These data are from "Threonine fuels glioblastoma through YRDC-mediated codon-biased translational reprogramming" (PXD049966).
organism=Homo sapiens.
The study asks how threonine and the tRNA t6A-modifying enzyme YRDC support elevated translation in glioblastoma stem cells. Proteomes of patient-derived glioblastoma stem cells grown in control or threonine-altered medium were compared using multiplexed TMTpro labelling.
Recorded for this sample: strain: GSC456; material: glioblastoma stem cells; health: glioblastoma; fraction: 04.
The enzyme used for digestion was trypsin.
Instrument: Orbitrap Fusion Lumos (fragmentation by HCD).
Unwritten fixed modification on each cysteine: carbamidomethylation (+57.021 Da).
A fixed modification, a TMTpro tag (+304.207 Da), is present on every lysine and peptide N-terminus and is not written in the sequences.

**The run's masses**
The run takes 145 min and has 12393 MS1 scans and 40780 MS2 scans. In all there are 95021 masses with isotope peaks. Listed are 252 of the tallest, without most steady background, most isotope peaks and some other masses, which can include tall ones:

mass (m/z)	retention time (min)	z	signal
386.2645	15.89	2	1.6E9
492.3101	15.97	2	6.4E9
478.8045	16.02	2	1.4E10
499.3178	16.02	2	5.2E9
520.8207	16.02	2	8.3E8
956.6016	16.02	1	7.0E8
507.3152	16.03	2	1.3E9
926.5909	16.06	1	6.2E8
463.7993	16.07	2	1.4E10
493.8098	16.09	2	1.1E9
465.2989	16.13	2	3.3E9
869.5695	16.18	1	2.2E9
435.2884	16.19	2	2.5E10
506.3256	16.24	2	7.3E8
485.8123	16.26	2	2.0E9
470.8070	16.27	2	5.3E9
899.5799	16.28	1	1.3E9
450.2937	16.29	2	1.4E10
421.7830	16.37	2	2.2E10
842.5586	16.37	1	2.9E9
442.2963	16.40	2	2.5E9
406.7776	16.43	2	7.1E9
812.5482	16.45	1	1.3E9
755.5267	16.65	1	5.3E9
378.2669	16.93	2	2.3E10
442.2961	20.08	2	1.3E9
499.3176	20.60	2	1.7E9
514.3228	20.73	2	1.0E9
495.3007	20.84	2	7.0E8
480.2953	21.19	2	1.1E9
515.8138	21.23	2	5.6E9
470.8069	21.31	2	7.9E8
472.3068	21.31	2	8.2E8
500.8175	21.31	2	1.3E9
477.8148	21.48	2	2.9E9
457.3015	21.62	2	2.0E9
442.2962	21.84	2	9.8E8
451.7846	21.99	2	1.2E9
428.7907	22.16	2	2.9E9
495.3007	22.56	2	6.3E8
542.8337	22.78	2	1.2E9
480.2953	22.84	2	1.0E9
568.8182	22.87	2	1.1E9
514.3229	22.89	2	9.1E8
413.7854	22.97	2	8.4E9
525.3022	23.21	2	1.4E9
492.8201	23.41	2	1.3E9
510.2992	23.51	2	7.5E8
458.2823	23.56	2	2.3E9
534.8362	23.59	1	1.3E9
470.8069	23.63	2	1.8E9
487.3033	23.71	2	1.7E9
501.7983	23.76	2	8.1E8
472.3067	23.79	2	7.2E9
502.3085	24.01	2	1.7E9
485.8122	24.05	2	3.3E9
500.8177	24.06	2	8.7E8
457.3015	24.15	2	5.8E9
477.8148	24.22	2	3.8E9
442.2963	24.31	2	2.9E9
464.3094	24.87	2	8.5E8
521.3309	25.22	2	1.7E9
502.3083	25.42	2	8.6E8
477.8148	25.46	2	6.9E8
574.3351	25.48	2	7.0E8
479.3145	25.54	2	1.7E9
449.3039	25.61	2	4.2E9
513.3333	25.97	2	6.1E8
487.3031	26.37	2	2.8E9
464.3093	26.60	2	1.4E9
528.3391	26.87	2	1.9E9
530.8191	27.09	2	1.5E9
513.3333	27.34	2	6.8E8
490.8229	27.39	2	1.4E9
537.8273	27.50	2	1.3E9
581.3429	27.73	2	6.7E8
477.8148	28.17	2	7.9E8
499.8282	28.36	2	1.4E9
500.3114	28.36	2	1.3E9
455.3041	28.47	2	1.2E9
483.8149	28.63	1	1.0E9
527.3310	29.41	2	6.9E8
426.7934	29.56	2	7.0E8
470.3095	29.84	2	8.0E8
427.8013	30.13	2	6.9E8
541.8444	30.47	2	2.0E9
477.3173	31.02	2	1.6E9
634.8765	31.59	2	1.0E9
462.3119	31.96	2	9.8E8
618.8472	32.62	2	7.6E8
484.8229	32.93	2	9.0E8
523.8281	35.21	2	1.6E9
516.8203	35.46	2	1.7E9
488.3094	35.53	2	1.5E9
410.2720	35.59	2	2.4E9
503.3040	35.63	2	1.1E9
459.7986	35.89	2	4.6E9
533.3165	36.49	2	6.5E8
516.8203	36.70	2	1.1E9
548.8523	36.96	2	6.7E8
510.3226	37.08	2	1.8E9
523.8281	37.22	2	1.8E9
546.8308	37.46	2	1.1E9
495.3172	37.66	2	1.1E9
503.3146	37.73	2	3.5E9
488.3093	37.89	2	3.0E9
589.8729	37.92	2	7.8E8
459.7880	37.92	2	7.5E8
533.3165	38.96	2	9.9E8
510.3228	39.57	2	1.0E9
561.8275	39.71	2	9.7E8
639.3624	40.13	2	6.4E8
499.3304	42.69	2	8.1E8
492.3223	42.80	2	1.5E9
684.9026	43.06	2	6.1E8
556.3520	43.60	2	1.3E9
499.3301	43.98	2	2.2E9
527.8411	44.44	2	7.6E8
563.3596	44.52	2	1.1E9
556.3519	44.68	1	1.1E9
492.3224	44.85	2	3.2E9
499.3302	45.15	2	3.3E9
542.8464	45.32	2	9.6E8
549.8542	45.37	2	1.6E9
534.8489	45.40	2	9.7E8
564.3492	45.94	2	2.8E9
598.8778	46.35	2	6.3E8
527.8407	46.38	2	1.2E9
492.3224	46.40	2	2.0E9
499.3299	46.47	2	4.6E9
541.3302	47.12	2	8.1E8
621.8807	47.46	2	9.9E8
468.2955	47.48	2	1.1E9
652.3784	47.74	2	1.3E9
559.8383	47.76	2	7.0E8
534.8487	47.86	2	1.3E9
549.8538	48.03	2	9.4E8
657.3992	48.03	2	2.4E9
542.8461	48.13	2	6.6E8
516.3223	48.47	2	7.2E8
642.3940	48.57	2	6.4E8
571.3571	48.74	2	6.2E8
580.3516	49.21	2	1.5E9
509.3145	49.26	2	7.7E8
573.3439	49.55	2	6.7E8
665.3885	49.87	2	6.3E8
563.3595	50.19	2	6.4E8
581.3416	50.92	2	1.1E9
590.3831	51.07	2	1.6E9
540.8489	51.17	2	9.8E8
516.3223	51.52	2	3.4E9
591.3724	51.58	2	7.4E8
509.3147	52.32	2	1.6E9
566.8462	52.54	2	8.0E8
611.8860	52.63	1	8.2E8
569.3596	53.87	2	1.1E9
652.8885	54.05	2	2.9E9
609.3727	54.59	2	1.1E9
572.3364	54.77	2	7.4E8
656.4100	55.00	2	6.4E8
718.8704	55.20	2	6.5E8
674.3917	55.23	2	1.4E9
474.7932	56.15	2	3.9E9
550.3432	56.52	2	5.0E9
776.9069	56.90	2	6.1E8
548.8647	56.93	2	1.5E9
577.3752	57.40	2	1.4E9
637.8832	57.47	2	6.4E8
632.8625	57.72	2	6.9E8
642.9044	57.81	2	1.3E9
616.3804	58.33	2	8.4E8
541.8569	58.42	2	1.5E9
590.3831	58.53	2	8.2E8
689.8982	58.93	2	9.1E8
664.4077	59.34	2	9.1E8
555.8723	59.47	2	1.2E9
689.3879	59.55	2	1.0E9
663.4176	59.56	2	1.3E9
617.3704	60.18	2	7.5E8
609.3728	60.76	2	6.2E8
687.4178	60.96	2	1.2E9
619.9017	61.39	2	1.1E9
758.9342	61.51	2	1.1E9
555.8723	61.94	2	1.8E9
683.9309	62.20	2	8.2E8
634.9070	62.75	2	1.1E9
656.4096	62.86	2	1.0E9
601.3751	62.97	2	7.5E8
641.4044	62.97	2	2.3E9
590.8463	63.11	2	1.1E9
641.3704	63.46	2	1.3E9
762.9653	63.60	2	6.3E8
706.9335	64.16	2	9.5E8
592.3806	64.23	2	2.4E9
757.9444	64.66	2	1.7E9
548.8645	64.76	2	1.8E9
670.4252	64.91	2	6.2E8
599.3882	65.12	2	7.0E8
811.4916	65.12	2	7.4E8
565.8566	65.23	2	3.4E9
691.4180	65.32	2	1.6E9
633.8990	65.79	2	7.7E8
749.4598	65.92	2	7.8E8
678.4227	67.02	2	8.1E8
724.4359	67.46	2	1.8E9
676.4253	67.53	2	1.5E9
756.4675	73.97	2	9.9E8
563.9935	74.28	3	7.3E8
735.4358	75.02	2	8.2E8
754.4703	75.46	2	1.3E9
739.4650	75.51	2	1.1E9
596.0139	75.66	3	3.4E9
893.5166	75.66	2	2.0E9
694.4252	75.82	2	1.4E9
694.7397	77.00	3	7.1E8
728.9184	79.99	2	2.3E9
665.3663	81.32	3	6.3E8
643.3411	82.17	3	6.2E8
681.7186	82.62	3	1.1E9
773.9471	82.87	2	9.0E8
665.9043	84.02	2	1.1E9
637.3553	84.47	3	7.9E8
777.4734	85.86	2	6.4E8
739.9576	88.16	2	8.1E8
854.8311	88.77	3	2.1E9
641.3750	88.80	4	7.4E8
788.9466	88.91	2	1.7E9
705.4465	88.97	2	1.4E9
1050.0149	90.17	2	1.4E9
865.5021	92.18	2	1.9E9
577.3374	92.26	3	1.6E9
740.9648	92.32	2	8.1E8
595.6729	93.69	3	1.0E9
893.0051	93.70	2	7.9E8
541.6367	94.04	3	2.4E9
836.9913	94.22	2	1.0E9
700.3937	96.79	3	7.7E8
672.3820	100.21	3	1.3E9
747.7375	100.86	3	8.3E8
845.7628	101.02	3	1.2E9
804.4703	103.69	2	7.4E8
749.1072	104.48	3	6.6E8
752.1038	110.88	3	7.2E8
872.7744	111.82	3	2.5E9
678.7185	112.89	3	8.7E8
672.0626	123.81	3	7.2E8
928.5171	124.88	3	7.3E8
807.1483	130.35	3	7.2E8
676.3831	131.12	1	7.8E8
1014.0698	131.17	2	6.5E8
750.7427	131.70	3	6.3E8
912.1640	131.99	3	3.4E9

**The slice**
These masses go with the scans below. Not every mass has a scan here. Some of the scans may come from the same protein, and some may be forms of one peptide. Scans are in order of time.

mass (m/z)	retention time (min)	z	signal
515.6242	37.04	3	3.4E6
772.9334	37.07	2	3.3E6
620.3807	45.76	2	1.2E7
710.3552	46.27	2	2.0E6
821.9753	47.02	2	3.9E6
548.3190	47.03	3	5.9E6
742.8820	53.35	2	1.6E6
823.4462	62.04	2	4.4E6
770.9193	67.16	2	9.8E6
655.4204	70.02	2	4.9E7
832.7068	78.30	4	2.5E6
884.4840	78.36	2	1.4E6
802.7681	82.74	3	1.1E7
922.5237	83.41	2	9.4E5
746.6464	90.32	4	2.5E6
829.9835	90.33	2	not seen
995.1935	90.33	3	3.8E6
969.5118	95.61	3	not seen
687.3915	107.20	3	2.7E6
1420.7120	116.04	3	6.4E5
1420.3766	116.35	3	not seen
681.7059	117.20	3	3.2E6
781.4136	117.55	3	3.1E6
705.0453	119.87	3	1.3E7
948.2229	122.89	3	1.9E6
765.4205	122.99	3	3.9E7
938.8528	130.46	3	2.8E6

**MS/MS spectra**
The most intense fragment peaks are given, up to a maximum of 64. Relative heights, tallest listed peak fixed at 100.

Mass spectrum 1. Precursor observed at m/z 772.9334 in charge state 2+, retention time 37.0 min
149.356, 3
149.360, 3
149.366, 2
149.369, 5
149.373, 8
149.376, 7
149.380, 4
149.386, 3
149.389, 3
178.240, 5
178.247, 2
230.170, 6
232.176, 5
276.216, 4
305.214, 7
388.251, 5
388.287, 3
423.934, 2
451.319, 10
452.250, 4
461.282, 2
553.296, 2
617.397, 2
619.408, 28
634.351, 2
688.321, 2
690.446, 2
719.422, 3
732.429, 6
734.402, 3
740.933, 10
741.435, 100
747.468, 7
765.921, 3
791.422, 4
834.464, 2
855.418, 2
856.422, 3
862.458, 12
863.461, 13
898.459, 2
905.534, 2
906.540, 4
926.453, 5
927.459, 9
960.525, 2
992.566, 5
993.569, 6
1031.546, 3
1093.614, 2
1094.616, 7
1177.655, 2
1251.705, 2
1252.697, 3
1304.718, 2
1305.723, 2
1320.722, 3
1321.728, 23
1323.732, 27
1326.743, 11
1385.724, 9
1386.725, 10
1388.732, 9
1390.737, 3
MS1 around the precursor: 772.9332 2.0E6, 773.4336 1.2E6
Matched peaks:
intact tag 305.214
y(1) 451.319
b(1) 452.250
b(2) 553.296
y(3) 619.408
y(4) 690.446
b(5)-CH4SO 734.402
prec-CH4SO(2+) 740.933
y(5) 747.468
b(6)-CH4SO 791.422
b(6) 855.418
b(7)-CH4SO 862.458
b(7)-CH4SO M+1 863.461
a(7) 898.459
y(7) 905.534
b(7) 926.453
y(8) 992.566
y(8) M+1 993.569
y(9) 1093.614
Sequences that fit:
1) M[Oxidation]TSGTGAPAK [0.99]

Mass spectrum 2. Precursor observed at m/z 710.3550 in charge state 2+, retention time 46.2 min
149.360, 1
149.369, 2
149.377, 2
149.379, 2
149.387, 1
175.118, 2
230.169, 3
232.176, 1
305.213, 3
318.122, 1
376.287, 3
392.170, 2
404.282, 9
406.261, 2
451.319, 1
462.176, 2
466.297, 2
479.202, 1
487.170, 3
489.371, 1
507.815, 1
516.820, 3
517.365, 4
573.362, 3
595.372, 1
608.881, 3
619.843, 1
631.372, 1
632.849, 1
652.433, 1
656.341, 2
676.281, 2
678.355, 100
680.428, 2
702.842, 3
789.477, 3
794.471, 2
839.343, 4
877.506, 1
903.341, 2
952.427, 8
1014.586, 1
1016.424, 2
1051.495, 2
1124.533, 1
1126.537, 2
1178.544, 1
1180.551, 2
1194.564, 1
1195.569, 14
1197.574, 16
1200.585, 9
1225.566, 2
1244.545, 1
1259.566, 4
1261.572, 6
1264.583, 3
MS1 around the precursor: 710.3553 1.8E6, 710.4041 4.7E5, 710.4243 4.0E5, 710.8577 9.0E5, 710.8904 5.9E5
Matched peaks:
y(1) 175.118
intact tag 305.213
y(2)-NH3 318.122
a(1) 376.287
y(3) 392.170
b(1) 404.282
y(4)-NH3 462.176
y(4) 479.202
a(2) 489.371
b(2) 517.365
a(3) 652.433
y(7)-CH4SO 676.281
prec-CH4SO(2+) 678.355
b(3) 680.428
b(5) 794.471
y(8)-CH4SO 839.343
b(6)-CH4SO 877.506
y(8) 903.341
y(9)-CH4SO 952.427
y(9) 1016.424
Sequences that fit:
1) VIYGGM[Oxidation]SGCR [0.90]

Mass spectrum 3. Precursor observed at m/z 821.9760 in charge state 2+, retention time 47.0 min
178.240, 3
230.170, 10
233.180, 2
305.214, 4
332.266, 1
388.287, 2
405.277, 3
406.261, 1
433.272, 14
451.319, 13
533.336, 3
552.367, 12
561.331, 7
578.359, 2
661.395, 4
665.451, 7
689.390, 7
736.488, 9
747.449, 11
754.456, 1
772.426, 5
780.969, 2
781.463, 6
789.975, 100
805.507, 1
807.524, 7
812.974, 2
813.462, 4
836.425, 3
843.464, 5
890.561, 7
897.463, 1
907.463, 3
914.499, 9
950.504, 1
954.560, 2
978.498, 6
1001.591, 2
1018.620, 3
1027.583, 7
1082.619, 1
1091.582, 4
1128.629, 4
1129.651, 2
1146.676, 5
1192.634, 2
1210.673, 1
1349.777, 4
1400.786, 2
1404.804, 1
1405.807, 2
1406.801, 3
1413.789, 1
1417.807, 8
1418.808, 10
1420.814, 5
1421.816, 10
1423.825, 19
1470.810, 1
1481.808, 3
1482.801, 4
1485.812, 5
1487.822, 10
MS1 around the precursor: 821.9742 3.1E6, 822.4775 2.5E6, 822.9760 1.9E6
Matched peaks:
intact tag 305.214
a(1) 405.277
b(1) 433.272
y(1) 451.319
a(2) 533.336
y(2) 552.367
b(2) 561.331
a(3) 661.395
y(3) 665.451
b(3) 689.390
y(4) 736.488
b(4)-CH4SO 772.426
prec-CH4SO(2+) 789.975
y(5) 807.524
prec-H2O(2+) 812.974
prec-NH3(2+) 813.462
b(4) 836.425
b(5)-CH4SO 843.464
y(6)-CH4SO 890.561
b(5) 907.463
b(6)-CH4SO 914.499
a(6) 950.504
y(6) 954.560
b(6) 978.498
y(7)-CH4SO 1018.620
b(7)-CH4SO 1027.583
y(7) 1082.619
b(7) 1091.582
b(8)-CH4SO 1128.629
y(8)-CH4SO 1146.676
b(8) 1192.634
y(8) 1210.673
Sequences that fit:
1) QQQM[Oxidation]AALTK [0.99]

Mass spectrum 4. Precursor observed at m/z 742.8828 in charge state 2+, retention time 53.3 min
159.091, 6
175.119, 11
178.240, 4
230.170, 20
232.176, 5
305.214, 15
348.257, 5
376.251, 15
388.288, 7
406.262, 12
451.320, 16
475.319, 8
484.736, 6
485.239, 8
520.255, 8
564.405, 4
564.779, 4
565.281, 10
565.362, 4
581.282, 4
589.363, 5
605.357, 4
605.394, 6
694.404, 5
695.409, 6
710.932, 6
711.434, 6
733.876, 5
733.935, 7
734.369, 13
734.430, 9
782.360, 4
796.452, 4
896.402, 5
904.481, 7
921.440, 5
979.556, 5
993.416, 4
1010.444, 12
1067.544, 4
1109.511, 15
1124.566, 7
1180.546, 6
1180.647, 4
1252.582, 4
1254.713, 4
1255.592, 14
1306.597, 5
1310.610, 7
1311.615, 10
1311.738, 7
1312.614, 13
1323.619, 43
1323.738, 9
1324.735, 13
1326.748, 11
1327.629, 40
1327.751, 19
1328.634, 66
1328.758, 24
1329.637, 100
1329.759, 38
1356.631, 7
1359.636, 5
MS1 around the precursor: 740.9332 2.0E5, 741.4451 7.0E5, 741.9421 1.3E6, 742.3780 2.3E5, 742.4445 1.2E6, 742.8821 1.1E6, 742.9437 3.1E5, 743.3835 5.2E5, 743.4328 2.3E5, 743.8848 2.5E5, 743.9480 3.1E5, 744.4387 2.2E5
Matched peaks:
imm. W 159.091
y(1) 175.119
intact tag 305.214
a(1) 348.257
b(1) 376.251
b(2) 475.319
y(4) 581.282
b(3) 589.363
prec-H2O(2+) 733.876
prec-NH3(2+) 734.369
y(6) 782.360
y(7) 896.402
b(6) 904.481
y(8)-NH3 993.416
y(8) 1010.444
b(7) 1067.544
y(9) 1109.511
b(8) 1124.566
Sequences that fit:
1) AVNNSNYGWR [0.99]

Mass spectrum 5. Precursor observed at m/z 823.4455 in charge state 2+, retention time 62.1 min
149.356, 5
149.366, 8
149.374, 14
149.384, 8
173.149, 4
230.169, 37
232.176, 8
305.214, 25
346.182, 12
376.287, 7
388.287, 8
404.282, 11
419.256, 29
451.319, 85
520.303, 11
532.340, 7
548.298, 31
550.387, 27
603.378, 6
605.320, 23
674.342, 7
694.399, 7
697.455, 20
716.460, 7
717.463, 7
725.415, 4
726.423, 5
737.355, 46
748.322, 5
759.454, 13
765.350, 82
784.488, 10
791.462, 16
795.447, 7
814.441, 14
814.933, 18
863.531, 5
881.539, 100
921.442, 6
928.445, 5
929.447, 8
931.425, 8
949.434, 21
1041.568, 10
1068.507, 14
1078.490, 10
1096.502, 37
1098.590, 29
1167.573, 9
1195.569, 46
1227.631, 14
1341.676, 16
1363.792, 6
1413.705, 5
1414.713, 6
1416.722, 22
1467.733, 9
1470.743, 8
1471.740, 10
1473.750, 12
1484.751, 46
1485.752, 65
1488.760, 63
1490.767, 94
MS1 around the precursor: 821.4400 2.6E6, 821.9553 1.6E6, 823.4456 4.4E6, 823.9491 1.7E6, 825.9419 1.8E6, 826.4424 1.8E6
Matched peaks:
intact tag 305.214
b(1) 419.256
y(1) 451.319
a(2) 520.303
b(2) 548.298
y(2) 550.387
b(3) 605.320
y(3) 697.455
a(4) 737.355
b(4)-NH3 748.322
b(4) 765.350
y(4) 784.488
prec-H2O(2+) 814.441
prec-NH3(2+) 814.933
y(5)-H2O 863.531
y(5) 881.539
a(6) 921.442
b(6)-H2O 931.425
b(6) 949.434
y(6) 1041.568
a(7) 1068.507
b(7)-H2O 1078.490
b(7) 1096.502
y(7) 1098.590
a(8) 1167.573
b(8) 1195.569
y(8) 1227.631
Sequences that fit:
1) NEGCPSFVK [0.99]

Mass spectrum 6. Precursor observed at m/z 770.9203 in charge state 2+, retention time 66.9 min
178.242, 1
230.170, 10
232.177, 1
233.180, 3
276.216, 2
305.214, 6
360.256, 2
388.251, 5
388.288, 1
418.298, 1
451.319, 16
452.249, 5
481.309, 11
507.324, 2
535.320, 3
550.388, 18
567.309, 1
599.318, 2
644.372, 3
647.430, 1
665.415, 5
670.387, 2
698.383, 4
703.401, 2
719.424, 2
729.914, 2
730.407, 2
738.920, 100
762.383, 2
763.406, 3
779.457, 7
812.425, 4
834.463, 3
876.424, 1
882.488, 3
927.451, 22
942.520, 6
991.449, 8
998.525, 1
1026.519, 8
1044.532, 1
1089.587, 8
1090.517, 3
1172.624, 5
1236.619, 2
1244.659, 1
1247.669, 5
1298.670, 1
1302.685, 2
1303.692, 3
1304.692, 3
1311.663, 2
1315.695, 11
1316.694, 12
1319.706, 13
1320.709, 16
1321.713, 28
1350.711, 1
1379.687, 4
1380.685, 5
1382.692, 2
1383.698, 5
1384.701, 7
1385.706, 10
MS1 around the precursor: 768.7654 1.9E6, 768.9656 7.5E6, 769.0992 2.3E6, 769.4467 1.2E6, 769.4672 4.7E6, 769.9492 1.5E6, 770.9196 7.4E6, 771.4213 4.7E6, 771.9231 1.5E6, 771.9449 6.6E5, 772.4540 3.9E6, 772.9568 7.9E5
Matched peaks:
intact tag 305.214
y(1) 451.319
b(1) 452.249
b(2)-CH4SO 535.320
y(2) 550.388
b(2) 599.318
y(3) 665.415
b(3)-CH4SO 698.383
prec-CH4SO(2+) 738.920
b(3) 762.383
y(4) 779.457
b(4)-CH4SO 812.425
b(4) 876.424
b(5)-CH4SO 927.451
y(5) 942.520
b(5) 991.449
b(6)-CH4SO 1026.519
y(6) 1089.587
b(6) 1090.517
Sequences that fit:
1) M[Oxidation]FYNDVK [0.99]

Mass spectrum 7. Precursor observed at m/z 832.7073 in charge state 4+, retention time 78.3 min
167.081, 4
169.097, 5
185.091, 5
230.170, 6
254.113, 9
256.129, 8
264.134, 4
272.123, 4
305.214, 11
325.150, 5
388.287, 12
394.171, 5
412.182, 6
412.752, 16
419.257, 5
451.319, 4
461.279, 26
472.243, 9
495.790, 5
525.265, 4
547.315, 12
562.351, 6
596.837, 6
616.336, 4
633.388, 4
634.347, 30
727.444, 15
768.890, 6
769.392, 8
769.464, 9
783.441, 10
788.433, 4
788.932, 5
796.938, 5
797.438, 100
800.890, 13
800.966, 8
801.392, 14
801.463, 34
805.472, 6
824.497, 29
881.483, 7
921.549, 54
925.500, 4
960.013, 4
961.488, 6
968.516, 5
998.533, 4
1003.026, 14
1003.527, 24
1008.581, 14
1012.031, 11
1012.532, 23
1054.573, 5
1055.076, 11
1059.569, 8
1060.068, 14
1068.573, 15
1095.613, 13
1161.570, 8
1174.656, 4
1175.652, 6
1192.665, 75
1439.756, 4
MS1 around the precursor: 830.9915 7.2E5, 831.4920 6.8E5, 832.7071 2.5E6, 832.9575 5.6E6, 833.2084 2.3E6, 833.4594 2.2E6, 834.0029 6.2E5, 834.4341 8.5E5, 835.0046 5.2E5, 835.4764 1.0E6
Matched peaks:
internal-SP-H2O 167.081
internal-PA 169.097
internal-SP 185.091
internal-PSS-H2O 254.113
internal-PAS 256.129
internal-PSS 272.123
intact tag 305.214
y(7)(2+) 412.752
b(1) 419.257
y(8)(2+) 461.279
y(9)-H2O(2+) 495.790
b(2) 547.315
internal-EK 562.351
y(11)(2+) 596.837
b(3)-H2O 616.336
internal-AEK 633.388
b(3) 634.347
y(6) 727.444
b(9)-H2O(2+) 788.433
b(9)-NH3(2+) 788.932
b(9)(2+) 797.438
y(7) 824.497
b(11)(2+) 881.483
y(8) 921.549
b(6) 961.488
b(13)(2+) 968.516
b(14)-H2O(2+) 1003.026
b(14)-NH3(2+) 1003.527
y(9) 1008.581
b(14)(2+) 1012.031
b(14)(2+) M+1 1012.532
b(15)-H2O(2+) 1059.569
b(15)-NH3(2+) 1060.068
b(15)(2+) 1068.573
y(10) 1095.613
b(8) 1161.570
y(11)-H2O 1174.656
y(11)-H2O M+1 1175.652
y(11) 1192.665
Sequences that fit:
1) NQSPTEAEKPASSSLPSSPPPQLLTR [0.99]

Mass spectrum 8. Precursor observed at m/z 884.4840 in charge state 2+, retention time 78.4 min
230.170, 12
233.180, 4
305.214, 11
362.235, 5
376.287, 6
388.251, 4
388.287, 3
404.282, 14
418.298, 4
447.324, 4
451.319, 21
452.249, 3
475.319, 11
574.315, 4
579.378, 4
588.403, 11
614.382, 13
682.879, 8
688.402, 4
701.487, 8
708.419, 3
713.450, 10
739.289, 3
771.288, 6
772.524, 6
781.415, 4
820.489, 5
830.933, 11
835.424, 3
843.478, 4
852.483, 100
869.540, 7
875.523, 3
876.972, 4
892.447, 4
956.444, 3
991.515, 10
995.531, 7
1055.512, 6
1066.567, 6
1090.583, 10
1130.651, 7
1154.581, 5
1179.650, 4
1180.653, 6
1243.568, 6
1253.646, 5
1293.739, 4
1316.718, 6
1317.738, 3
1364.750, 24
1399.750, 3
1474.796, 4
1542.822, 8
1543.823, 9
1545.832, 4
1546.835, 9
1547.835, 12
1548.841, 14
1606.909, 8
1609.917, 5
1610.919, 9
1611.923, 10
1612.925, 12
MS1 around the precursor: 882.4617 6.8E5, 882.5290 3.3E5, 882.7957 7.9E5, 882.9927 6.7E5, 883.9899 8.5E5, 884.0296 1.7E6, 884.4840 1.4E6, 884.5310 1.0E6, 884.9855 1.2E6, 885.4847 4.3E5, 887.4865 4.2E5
Matched peaks:
intact tag 305.214
y(1) 451.319
b(1) 452.249
b(3)-CH4SO 574.315
y(2) 614.382
y(3) 713.450
b(6)-CH4SO 835.424
prec-CH4SO(2+) 852.483
y(5) 869.540
b(7)-CH4SO 892.447
b(7) 956.444
b(8)-CH4SO 991.515
b(8) 1055.512
b(9)-CH4SO 1090.583
y(8) 1130.651
b(9) 1154.581
b(10)-CH4SO 1253.646
y(10) 1316.718
Sequences that fit:
1) M[Oxidation]GEGGFGVVYK [0.90]

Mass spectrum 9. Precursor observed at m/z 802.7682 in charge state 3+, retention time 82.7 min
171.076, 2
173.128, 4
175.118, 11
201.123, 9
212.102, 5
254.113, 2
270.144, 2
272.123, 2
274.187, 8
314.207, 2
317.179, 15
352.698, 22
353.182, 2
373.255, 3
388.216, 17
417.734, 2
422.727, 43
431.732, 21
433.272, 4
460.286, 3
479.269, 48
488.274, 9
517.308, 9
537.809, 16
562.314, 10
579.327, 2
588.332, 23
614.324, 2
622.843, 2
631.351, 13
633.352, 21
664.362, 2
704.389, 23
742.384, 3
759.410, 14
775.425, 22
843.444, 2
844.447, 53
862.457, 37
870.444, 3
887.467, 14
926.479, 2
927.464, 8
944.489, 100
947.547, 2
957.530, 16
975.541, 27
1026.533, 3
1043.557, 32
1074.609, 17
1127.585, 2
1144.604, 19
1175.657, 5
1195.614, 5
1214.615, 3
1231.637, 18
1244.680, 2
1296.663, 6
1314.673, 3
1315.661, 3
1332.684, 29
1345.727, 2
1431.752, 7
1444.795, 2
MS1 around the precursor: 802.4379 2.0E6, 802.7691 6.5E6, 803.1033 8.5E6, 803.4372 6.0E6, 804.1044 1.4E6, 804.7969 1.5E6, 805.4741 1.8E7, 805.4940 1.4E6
Matched peaks:
internal-SL-CO 173.128
y(1) 175.118
internal-SL 201.123
internal-EAA-H2O 254.113
internal-EAA 272.123
y(2) 274.187
internal-LVT 314.207
y(3) 373.255
b(1) 433.272
y(4) 460.286
y(5) 517.308
b(2) 562.314
y(6)-NH3 614.324
y(6) 631.351
b(3) 633.352
b(4) 704.389
y(7)-NH3 742.384
y(7) 759.410
b(5) 775.425
y(17)-NH3(2+) 843.444
b(6)-H2O 844.447
b(6) 862.457
y(8)-NH3 870.444
y(8) 887.467
y(9)-H2O 926.479
y(9)-NH3 927.464
y(9) 944.489
a(7) 947.547
b(7)-H2O 957.530
b(7) 975.541
y(10)-NH3 1026.533
y(10) 1043.557
b(8) 1074.609
y(11)-NH3 1127.585
y(11) 1144.604
b(9) 1175.657
y(12)-NH3 1214.615
y(12) 1231.637
b(10)-H2O 1244.680
y(13)-H2O 1314.673
y(13)-NH3 1315.661
y(13) 1332.684
b(11)-H2O 1345.727
y(14) 1431.752
b(12)-H2O 1444.795
Sequences that fit:
1) QEAAASLVTSTVGQQNGSVVR [0.99]

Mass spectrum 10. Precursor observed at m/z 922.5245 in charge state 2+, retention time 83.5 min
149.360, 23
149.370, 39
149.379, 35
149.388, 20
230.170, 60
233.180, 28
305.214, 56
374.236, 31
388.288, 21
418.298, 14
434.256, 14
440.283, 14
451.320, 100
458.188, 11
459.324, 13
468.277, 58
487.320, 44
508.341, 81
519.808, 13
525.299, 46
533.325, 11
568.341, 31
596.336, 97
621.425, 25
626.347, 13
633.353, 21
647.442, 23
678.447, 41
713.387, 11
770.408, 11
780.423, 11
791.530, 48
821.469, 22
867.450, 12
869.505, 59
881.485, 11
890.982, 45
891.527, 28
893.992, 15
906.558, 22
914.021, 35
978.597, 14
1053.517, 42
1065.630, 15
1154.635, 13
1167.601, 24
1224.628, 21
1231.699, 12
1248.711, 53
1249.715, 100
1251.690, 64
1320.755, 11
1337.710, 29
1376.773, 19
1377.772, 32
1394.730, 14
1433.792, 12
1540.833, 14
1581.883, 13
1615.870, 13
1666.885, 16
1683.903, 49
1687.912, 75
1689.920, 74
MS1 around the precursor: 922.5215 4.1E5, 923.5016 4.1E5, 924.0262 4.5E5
Matched peaks:
intact tag 305.214
a(1) 440.283
y(1) 451.320
internal-PSSAD 458.188
b(1) 468.277
y(2) 508.341
b(2) 525.299
a(3) 568.341
b(3) 596.336
y(3) 621.425
y(4) 678.447
b(5) 780.423
y(5) 791.530
b(6) 867.450
y(6) 906.558
b(8) 1053.517
y(10) 1248.711
y(12) 1376.773
y(12) M+1 1377.772
Sequences that fit:
1) YGAPSSADLGLGK [0.99]

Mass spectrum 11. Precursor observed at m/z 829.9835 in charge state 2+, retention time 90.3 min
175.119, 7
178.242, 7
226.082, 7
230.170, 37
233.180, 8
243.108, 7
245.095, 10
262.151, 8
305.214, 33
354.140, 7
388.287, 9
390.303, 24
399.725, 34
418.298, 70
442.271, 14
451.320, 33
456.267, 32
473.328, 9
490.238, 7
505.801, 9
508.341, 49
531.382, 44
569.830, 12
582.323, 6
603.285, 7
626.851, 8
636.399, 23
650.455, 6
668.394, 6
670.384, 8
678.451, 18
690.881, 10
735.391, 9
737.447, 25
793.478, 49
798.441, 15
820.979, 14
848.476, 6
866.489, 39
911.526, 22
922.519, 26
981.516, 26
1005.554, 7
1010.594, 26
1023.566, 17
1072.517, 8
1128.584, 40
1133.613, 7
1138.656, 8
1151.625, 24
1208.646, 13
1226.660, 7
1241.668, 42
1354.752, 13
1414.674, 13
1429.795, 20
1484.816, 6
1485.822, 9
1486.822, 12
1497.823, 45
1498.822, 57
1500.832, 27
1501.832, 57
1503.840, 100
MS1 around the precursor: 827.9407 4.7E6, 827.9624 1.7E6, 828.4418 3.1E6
Matched peaks:
intact tag 305.214
a(1) 390.303
b(1) 418.298
y(1) 451.320
y(2) 508.341
b(2) 531.382
y(3) 636.399
a(3) 650.455
b(3) 678.451
y(4) 737.447
b(4) 793.478
prec-H2O(2+) 820.979
y(5)-H2O 848.476
y(5) 866.489
b(5) 922.519
y(6) 981.516
b(6)-H2O 1005.554
b(6) 1023.566
y(7) 1128.584
b(7)-H2O 1133.613
b(7) 1151.625
b(8) 1208.646
y(8) 1241.668
Sequences that fit:
1) LLFDETQGK [0.99]

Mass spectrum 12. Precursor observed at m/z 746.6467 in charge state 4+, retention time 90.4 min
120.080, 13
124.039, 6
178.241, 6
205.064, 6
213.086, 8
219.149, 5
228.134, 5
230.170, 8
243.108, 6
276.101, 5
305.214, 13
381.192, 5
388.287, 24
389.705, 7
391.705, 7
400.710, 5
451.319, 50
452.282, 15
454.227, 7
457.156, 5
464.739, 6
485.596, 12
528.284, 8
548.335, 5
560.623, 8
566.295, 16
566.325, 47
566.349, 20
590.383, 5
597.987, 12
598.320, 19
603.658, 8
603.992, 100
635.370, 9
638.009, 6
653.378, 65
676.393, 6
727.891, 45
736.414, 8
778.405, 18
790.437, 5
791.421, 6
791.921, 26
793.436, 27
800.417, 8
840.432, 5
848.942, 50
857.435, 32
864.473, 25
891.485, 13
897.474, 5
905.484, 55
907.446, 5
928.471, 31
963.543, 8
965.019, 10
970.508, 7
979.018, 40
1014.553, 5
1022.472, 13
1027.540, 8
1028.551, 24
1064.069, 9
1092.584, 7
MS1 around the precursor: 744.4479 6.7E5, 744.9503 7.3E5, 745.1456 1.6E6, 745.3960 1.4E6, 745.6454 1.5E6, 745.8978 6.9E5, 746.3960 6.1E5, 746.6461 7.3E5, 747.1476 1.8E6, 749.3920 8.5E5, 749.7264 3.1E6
Matched peaks:
imm. F 120.080
internal-GM[Oxidation] 205.064
internal-PD 213.086
internal-NL 228.134
internal-QN 243.108
internal-AGM[Oxidation] 276.101
intact tag 305.214
y(4)-H2O(2+) 391.705
y(4)(2+) 400.710
y(1) 451.319
b(1) 452.282
internal-PDED 457.156
y(6)(2+) 464.739
y(2)-H2O 548.335
b(2) 566.325
y(2) 566.349
y(3)-H2O 635.370
y(3) 653.378
internal-DKQ 676.393
b(7)(2+) 727.891
y(4)-CH4SO 736.414
b(4) 778.405
internal-DKQN 790.437
b(8)(2+) 791.921
y(5)-CH4SO 793.436
y(4) 800.417
b(9)-NH3(2+) 840.432
b(9)(2+) 848.942
y(5) 857.435
y(6)-CH4SO 864.473
b(10)(2+) 905.484
b(5) 907.446
y(6) 928.471
y(7)-CH4SO 963.543
b(11)-NH3(2+) 970.508
b(11)(2+) 979.018
b(6) 1022.472
y(7) 1027.540
b(12)(2+) 1028.551
b(13)(2+) 1064.069
b(14)(2+) 1092.584
Sequences that fit:
1) FNPDEDKQNLFVAGM[Oxidation]SDK [0.99]

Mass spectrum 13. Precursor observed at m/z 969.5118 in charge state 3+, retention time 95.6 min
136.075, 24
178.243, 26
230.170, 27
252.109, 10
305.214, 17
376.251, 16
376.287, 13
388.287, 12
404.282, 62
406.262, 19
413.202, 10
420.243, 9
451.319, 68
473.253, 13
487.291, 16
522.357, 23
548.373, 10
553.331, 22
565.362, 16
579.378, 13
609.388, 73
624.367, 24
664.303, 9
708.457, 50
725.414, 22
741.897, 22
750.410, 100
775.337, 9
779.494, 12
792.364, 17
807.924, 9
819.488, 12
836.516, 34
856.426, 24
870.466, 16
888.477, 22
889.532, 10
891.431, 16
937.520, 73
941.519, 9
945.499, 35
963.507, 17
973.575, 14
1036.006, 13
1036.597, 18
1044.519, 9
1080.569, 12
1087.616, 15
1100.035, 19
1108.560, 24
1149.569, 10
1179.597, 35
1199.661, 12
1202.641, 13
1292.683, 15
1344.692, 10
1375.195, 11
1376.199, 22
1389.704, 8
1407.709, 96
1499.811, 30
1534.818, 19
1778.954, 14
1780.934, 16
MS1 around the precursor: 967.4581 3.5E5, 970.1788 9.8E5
Matched peaks:
imm. Y 136.075
internal-NH 252.109
intact tag 305.214
b(1) 406.262
internal-LDPS 413.202
y(1) 451.319
y(6)(2+) 487.291
y(2) 522.357
b(2) 553.331
y(3) 609.388
b(3) 624.367
internal-PSLDNH 664.303
y(4) 708.457
b(4) 725.414
y(11)-NH3(2+) 741.897
y(11)(2+) 750.410
y(12)(2+) 807.924
y(5)-NH3 819.488
y(5) 836.516
b(5)-H2O 870.466
b(5) 888.477
b(6) 945.499
prec-H2O(3+) 963.507
y(6) 973.575
b(16)(2+) 1036.006
a(7) 1080.569
y(7) 1087.616
b(17)(2+) 1100.035
b(7) 1108.560
b(18)(2+) 1149.569
b(8) 1179.597
y(8) 1202.641
b(9) 1292.683
b(10)-H2O 1389.704
b(10) 1407.709
y(11) 1499.811
y(14)-H2O 1780.934
Sequences that fit:
1) TFATYGYALDPSLDNHQVSAK [0.99]

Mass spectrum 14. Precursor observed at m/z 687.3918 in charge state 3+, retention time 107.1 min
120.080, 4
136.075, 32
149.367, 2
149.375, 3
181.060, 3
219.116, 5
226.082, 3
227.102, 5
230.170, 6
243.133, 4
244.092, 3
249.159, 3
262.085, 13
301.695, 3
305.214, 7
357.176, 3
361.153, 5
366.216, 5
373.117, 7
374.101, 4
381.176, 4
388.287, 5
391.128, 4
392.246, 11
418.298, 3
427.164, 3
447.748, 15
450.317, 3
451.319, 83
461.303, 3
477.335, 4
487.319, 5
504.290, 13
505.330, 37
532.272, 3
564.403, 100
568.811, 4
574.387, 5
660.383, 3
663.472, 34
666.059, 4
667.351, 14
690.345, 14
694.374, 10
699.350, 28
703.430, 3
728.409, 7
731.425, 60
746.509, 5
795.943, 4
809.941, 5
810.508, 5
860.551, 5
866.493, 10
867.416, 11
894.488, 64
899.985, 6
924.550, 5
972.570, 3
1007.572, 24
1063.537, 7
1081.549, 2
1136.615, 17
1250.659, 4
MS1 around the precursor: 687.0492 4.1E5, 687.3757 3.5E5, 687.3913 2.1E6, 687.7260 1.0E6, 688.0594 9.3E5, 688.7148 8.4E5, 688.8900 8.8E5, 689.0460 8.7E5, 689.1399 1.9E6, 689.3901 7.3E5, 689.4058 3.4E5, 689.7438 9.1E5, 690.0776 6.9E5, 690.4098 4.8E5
Matched peaks:
imm. Y 136.075
internal-EN-H2O 226.082
internal-PE 227.102
internal-LE 243.133
internal-EN 244.092
internal-NM[Oxidation] 262.085
intact tag 305.214
internal-LEN 357.176
internal-NM[Oxidation]V 361.153
internal-ENM[Oxidation]-H2O 373.117
internal-ENM[Oxidation] 391.128
b(1) 392.246
y(1) 451.319
a(2) 477.335
b(2)-H2O 487.319
b(2) 505.330
y(2) 564.403
a(3) 574.387
y(3) 663.472
prec-CH4SO(3+) 666.059
a(4) 703.430
b(4) 731.425
y(4)-CH4SO 746.509
y(4) 810.508
y(5)-CH4SO 860.551
a(5) 866.493
b(5) 894.488
y(5) 924.550
b(6) 1007.572
b(7) 1136.615
b(8) 1250.659
Sequences that fit:
1) SLPEYLENM[Oxidation]VIK [0.99]

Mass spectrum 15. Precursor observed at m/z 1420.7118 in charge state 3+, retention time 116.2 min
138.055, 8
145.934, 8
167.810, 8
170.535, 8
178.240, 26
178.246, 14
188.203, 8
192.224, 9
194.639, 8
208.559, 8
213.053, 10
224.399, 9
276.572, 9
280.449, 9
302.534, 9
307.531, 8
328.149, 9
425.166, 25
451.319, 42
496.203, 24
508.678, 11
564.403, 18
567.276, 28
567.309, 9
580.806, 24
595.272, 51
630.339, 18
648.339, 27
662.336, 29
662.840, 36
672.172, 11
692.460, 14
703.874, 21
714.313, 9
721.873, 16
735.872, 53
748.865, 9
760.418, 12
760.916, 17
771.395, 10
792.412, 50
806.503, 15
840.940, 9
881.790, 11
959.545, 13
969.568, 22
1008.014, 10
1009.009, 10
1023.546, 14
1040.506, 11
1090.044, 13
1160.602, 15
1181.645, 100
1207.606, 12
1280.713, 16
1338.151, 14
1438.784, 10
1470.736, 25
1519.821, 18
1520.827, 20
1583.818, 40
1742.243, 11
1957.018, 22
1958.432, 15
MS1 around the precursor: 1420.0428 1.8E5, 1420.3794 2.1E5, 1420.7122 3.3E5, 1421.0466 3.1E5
Matched peaks:
internal-PPDD 425.166
y(1) 451.319
internal-PPDDA 496.203
y(2) 564.403
b(8)(2+) 580.806
internal-PPDDAV 595.272
b(9)(2+) 662.336
b(9)(2+) M+1 662.840
y(3) 692.460
b(10)(2+) 735.872
b(11)(2+) 792.412
y(4) 806.503
b(12)(2+) 840.940
b(7)-CH4SO 959.545
y(5) 969.568
b(7) 1023.546
b(8) 1160.602
y(7) 1181.645
y(8) 1280.713
y(22)(2+) 1338.151
y(10) 1438.784
b(10) 1470.736
b(11)-CH4SO 1519.821
b(11)-CH4SO M+1 1520.827
b(11) 1583.818
Sequences that fit:
1) GTNVM[Oxidation]VTHYFLPPDDAVPSDDDLGTVPDYNQLK as its M+2 isotope [0.90]

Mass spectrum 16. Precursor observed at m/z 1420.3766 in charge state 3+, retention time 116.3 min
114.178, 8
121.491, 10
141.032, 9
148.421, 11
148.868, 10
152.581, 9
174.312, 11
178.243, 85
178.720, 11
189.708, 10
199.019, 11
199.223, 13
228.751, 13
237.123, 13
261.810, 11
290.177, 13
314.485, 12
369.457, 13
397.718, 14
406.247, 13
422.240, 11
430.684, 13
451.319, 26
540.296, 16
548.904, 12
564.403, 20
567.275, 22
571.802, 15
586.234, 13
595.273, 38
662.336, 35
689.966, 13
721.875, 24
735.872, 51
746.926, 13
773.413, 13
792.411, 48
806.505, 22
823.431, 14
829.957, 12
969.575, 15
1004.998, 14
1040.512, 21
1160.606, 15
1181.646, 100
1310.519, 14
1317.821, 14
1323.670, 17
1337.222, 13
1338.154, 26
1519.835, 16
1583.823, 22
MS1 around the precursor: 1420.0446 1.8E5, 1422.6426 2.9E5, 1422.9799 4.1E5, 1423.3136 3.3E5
Matched peaks:
y(1) 451.319
y(2) 564.403
b(8)-H2O(2+) 571.802
internal-PPDDAV 595.273
b(9)(2+) 662.336
b(10)(2+) 735.872
b(11)(2+) 792.411
y(4) 806.505
b(5) 823.431
y(5) 969.575
b(8) 1160.606
y(7) 1181.646
b(9) 1323.670
y(22)(2+) 1338.154
b(11) 1583.823
Sequences that fit:
1) GTNVM[Oxidation]VTHYFLPPDDAVPSDDDLGTVPDYNQLK as its M+1 isotope [0.90]

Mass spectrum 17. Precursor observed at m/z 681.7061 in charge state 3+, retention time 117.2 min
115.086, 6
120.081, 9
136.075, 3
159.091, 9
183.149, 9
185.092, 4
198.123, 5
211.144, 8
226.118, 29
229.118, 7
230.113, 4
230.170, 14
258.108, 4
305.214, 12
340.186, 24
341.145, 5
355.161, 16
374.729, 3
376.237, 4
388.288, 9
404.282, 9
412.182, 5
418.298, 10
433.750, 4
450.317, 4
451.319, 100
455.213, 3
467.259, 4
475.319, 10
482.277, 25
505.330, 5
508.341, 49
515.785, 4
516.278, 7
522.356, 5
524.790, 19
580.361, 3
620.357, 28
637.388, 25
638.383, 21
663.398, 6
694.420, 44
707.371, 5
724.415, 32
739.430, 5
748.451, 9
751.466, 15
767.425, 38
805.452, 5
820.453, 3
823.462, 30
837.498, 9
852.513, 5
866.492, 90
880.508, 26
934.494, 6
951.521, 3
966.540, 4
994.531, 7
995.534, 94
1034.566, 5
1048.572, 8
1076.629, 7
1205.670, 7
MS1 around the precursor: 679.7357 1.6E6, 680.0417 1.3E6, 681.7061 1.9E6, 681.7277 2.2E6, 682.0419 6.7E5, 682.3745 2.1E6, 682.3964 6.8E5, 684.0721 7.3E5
Matched peaks:
imm. F 120.081
imm. W 159.091
internal-PQ-CO 198.123
internal-PQ 226.118
internal-ID 229.118
internal-QE-CO 230.113
internal-QE 258.108
intact tag 305.214
internal-DPQ 341.145
internal-PQE 355.161
internal-PQEG 412.182
b(1) 418.298
y(1) 451.319
y(5)-H2O(2+) 467.259
b(2) 505.330
y(6)-H2O(2+) 515.785
y(6)-NH3(2+) 516.278
y(6)(2+) 524.790
b(3) 620.357
y(3) 694.420
a(4) 739.430
b(4) 767.425
y(4)-H2O 805.452
y(4) 823.462
a(5) 852.513
b(5) 880.508
y(5)-NH3 934.494
y(5) 951.521
b(6) 995.534
y(6) 1048.572
Sequences that fit:
1) LSDFIDPQEGWK [0.99]
Looks chimeric with: VAYLDPLELSEGK [z=3] - b(2) 475.319, y(2) 508.341, b(3) 638.383, y(4) 724.415, b(4) 751.466, y(5) 837.498, b(5) 866.492, y(6) 966.540, b(7) 1076.629, b(8) 1205.670

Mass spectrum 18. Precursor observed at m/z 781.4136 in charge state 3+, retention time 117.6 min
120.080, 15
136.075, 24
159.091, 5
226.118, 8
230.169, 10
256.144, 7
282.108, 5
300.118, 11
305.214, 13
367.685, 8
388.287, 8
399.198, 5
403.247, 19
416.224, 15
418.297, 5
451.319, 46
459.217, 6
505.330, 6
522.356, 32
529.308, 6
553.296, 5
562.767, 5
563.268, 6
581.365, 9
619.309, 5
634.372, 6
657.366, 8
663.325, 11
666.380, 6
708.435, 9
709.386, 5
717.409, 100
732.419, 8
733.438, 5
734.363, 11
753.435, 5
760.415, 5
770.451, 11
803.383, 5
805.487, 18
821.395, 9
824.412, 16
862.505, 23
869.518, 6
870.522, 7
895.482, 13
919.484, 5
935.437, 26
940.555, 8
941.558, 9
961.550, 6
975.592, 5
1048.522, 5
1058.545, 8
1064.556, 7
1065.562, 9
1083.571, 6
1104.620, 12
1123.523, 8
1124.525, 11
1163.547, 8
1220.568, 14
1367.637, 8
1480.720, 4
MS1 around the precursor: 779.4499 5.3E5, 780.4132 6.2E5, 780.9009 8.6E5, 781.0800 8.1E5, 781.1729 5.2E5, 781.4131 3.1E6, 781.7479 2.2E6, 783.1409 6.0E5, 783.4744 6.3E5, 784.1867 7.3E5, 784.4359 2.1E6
Matched peaks:
imm. F 120.080
imm. W 159.091
intact tag 305.214
y(4)(2+) 403.247
y(1) 451.319
y(2)-NH3 505.330
y(2) 522.356
b(3) 663.325
y(3) 708.435
b(4) 734.363
b(5)-H2O 803.383
y(4) 805.487
b(5) 821.395
y(5) 862.505
b(6) 935.437
y(6) 975.592
b(7) 1048.522
b(8) 1163.547
b(9) 1220.568
b(10) 1367.637
b(11) 1480.720
Sequences that fit:
1) ENDASNIDGFLGPWAK [0.99]

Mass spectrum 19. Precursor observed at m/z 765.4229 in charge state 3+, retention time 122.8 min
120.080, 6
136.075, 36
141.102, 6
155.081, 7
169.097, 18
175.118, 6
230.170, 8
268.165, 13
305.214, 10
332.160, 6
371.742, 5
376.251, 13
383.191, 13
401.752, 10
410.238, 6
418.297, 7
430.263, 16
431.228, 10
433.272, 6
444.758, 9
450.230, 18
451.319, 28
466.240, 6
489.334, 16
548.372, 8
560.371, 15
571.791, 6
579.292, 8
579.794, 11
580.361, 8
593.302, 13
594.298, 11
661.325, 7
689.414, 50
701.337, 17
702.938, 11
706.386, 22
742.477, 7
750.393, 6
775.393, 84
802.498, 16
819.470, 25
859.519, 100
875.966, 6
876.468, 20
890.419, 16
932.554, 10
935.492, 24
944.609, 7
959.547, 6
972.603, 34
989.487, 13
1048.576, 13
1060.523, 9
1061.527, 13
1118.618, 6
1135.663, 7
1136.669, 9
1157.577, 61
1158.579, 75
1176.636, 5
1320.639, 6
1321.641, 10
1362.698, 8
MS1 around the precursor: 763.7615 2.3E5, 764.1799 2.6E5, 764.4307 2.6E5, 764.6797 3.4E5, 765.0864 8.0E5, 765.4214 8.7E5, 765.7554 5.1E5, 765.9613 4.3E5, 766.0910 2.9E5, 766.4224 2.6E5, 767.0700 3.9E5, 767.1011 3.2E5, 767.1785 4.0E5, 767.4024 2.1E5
Matched peaks:
imm. Y 136.075
y(1) 175.118
intact tag 305.214
b(1) 433.272
y(3) 466.240
b(2) 593.302
y(4) 594.298
b(3) 706.386
b(4) 819.470
b(5) 932.554
y(7) 935.492
y(8) 1048.576
b(7) 1118.618
y(9) 1176.636
y(11) 1362.698
Sequences that fit:
1) QCLILGEQIDLLQQYR [0.99]
Looks chimeric with: AIAELGIYPAVDPLDSTSR [z=3] - y(4) 450.230, b(2) 489.334, b(3) 560.371, b(4) 689.414, y(7) 775.393, b(5) 802.498, b(6) 859.519, y(8) 890.419, b(7) 972.603, y(9) 989.487, y(10) 1060.523, b(8) 1135.663, y(11) 1157.577, y(12) 1320.639

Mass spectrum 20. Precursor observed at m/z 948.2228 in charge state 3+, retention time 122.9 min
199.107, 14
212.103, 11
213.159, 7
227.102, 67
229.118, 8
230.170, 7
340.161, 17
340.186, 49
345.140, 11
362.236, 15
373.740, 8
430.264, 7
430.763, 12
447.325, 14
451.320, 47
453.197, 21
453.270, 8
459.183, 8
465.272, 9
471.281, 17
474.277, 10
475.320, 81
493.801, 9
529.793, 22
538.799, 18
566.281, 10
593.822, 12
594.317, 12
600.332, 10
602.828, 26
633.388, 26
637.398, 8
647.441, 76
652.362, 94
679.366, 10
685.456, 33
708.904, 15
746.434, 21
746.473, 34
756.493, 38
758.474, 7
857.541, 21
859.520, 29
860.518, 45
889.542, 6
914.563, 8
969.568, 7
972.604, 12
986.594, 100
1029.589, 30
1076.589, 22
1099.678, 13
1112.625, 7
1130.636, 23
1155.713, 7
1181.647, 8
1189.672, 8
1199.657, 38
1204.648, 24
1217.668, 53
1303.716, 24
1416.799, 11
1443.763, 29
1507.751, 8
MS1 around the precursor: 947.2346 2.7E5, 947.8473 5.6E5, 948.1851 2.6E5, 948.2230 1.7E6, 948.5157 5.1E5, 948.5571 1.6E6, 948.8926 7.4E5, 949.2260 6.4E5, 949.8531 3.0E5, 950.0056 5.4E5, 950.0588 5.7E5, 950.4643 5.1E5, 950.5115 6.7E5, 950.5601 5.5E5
Matched peaks:
internal-PNQ 340.161
internal-SEQ 345.140
y(1) 451.320
internal-NSEQ 459.183
y(6)(2+) 493.801
b(3) 633.388
y(3) 647.441
b(4) 746.473
y(4)-NH3 758.474
b(5) 860.518
y(5) 889.542
y(6)-NH3 969.568
y(6) 986.594
b(7) 1076.589
y(7) 1099.678
b(8) 1204.648
b(9) 1303.716
b(10) 1416.799
Sequences that fit:
1) TNILNSEQVIVEVLPNQPVK [0.99]

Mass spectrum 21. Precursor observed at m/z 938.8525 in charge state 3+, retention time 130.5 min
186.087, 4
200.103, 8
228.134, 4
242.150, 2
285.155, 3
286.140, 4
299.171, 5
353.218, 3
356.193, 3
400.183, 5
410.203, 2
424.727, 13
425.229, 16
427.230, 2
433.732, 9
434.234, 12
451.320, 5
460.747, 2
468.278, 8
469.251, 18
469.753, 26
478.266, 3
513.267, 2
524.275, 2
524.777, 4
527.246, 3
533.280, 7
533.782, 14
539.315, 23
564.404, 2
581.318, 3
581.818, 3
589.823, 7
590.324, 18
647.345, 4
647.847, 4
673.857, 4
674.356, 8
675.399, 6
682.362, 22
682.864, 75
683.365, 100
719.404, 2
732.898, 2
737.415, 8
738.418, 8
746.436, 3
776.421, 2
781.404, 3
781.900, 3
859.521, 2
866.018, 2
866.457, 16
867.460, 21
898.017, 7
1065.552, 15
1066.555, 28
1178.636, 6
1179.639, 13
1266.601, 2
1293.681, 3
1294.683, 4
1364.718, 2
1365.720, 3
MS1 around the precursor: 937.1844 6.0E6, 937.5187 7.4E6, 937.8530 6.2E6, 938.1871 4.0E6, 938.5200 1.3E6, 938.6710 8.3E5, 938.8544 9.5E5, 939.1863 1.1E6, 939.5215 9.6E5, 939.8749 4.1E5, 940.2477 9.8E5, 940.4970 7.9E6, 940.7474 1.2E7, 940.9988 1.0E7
Matched peaks: none
Sequences that fit: unidentified

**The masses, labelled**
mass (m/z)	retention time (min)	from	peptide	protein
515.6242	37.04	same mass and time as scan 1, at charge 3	M[Oxidation]TSGTGAPAK	HCFC1
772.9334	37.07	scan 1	M[Oxidation]TSGTGAPAK	HCFC1
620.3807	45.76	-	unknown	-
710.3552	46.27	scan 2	VIYGGM[Oxidation]SGCR	HCFC1
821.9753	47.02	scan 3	QQQM[Oxidation]AALTK	SMCHD1
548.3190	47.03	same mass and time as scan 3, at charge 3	QQQM[Oxidation]AALTK	SMCHD1
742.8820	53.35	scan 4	AVNNSNYGWR	THOC1
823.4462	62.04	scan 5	NEGCPSFVK	THOC1
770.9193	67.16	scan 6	M[Oxidation]FYNDVK	SMCHD1
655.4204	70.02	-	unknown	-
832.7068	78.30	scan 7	NQSPTEAEKPASSSLPSSPPPQLLTR	NUP88
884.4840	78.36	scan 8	M[Oxidation]GEGGFGVVYK	IRAK4
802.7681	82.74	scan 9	QEAAASLVTSTVGQQNGSVVR	HCFC1
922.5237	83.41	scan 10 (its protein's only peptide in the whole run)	YGAPSSADLGLGK	ATXN1 (rests on one peptide)
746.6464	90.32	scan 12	FNPDEDKQNLFVAGM[Oxidation]SDK	CDC40
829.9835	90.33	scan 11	LLFDETQGK	SMCHD1
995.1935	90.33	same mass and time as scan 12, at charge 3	FNPDEDKQNLFVAGM[Oxidation]SDK	CDC40
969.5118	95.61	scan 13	TFATYGYALDPSLDNHQVSAK	CDC40
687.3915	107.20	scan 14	SLPEYLENM[Oxidation]VIK	THOC1
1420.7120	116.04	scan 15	GTNVM[Oxidation]VTHYFLPPDDAVPSDDDLGTVPDYNQLK as its M+2 isotope	HCFC1
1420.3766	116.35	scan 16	GTNVM[Oxidation]VTHYFLPPDDAVPSDDDLGTVPDYNQLK as its M+1 isotope	HCFC1
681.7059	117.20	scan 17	LSDFIDPQEGWK	IRAK4
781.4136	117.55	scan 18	ENDASNIDGFLGPWAK	CDC40
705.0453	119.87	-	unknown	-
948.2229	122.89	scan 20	TNILNSEQVIVEVLPNQPVK	SMCHD1
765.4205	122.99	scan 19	QCLILGEQIDLLQQYR	SMCHD1
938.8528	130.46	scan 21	unknown	-

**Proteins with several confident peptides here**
- Scans 1, 2, 9, 15 and 16: 4 peptides of Host cell factor 1 (HCFC1, P51610). These scans cover residues 219-228, 804-813, 1053-1073 and 1820-1852 of its 2035 residues.
- Scans 3, 6, 11, 19 and 20: 5 peptides of Structural maintenance of chromosomes flexible hinge domain-containing protein 1 (SMCHD1, A6NHR9). These scans cover residues 169-177, 1471-1490, 1612-1618, 1620-1628 and 1898-1913 of its 2005 residues.
- Scans 4, 5 and 14: 3 peptides of THO complex subunit 1 (THOC1, Q96FV9). These scans cover residues 393-401, 486-495 and 517-528 of its 657 residues.
- Scans 8 and 17: 2 peptides of Interleukin-1 receptor-associated kinase 4 (IRAK4, Q9NWZ3). These scans cover residues 22-33 and 192-202 of its 460 residues.
- Scans 12, 13 and 18: 3 peptides of Pre-mRNA-processing factor 17 (CDC40, O60508). These scans cover residues 131-151, 183-198 and 381-398 of its 579 residues.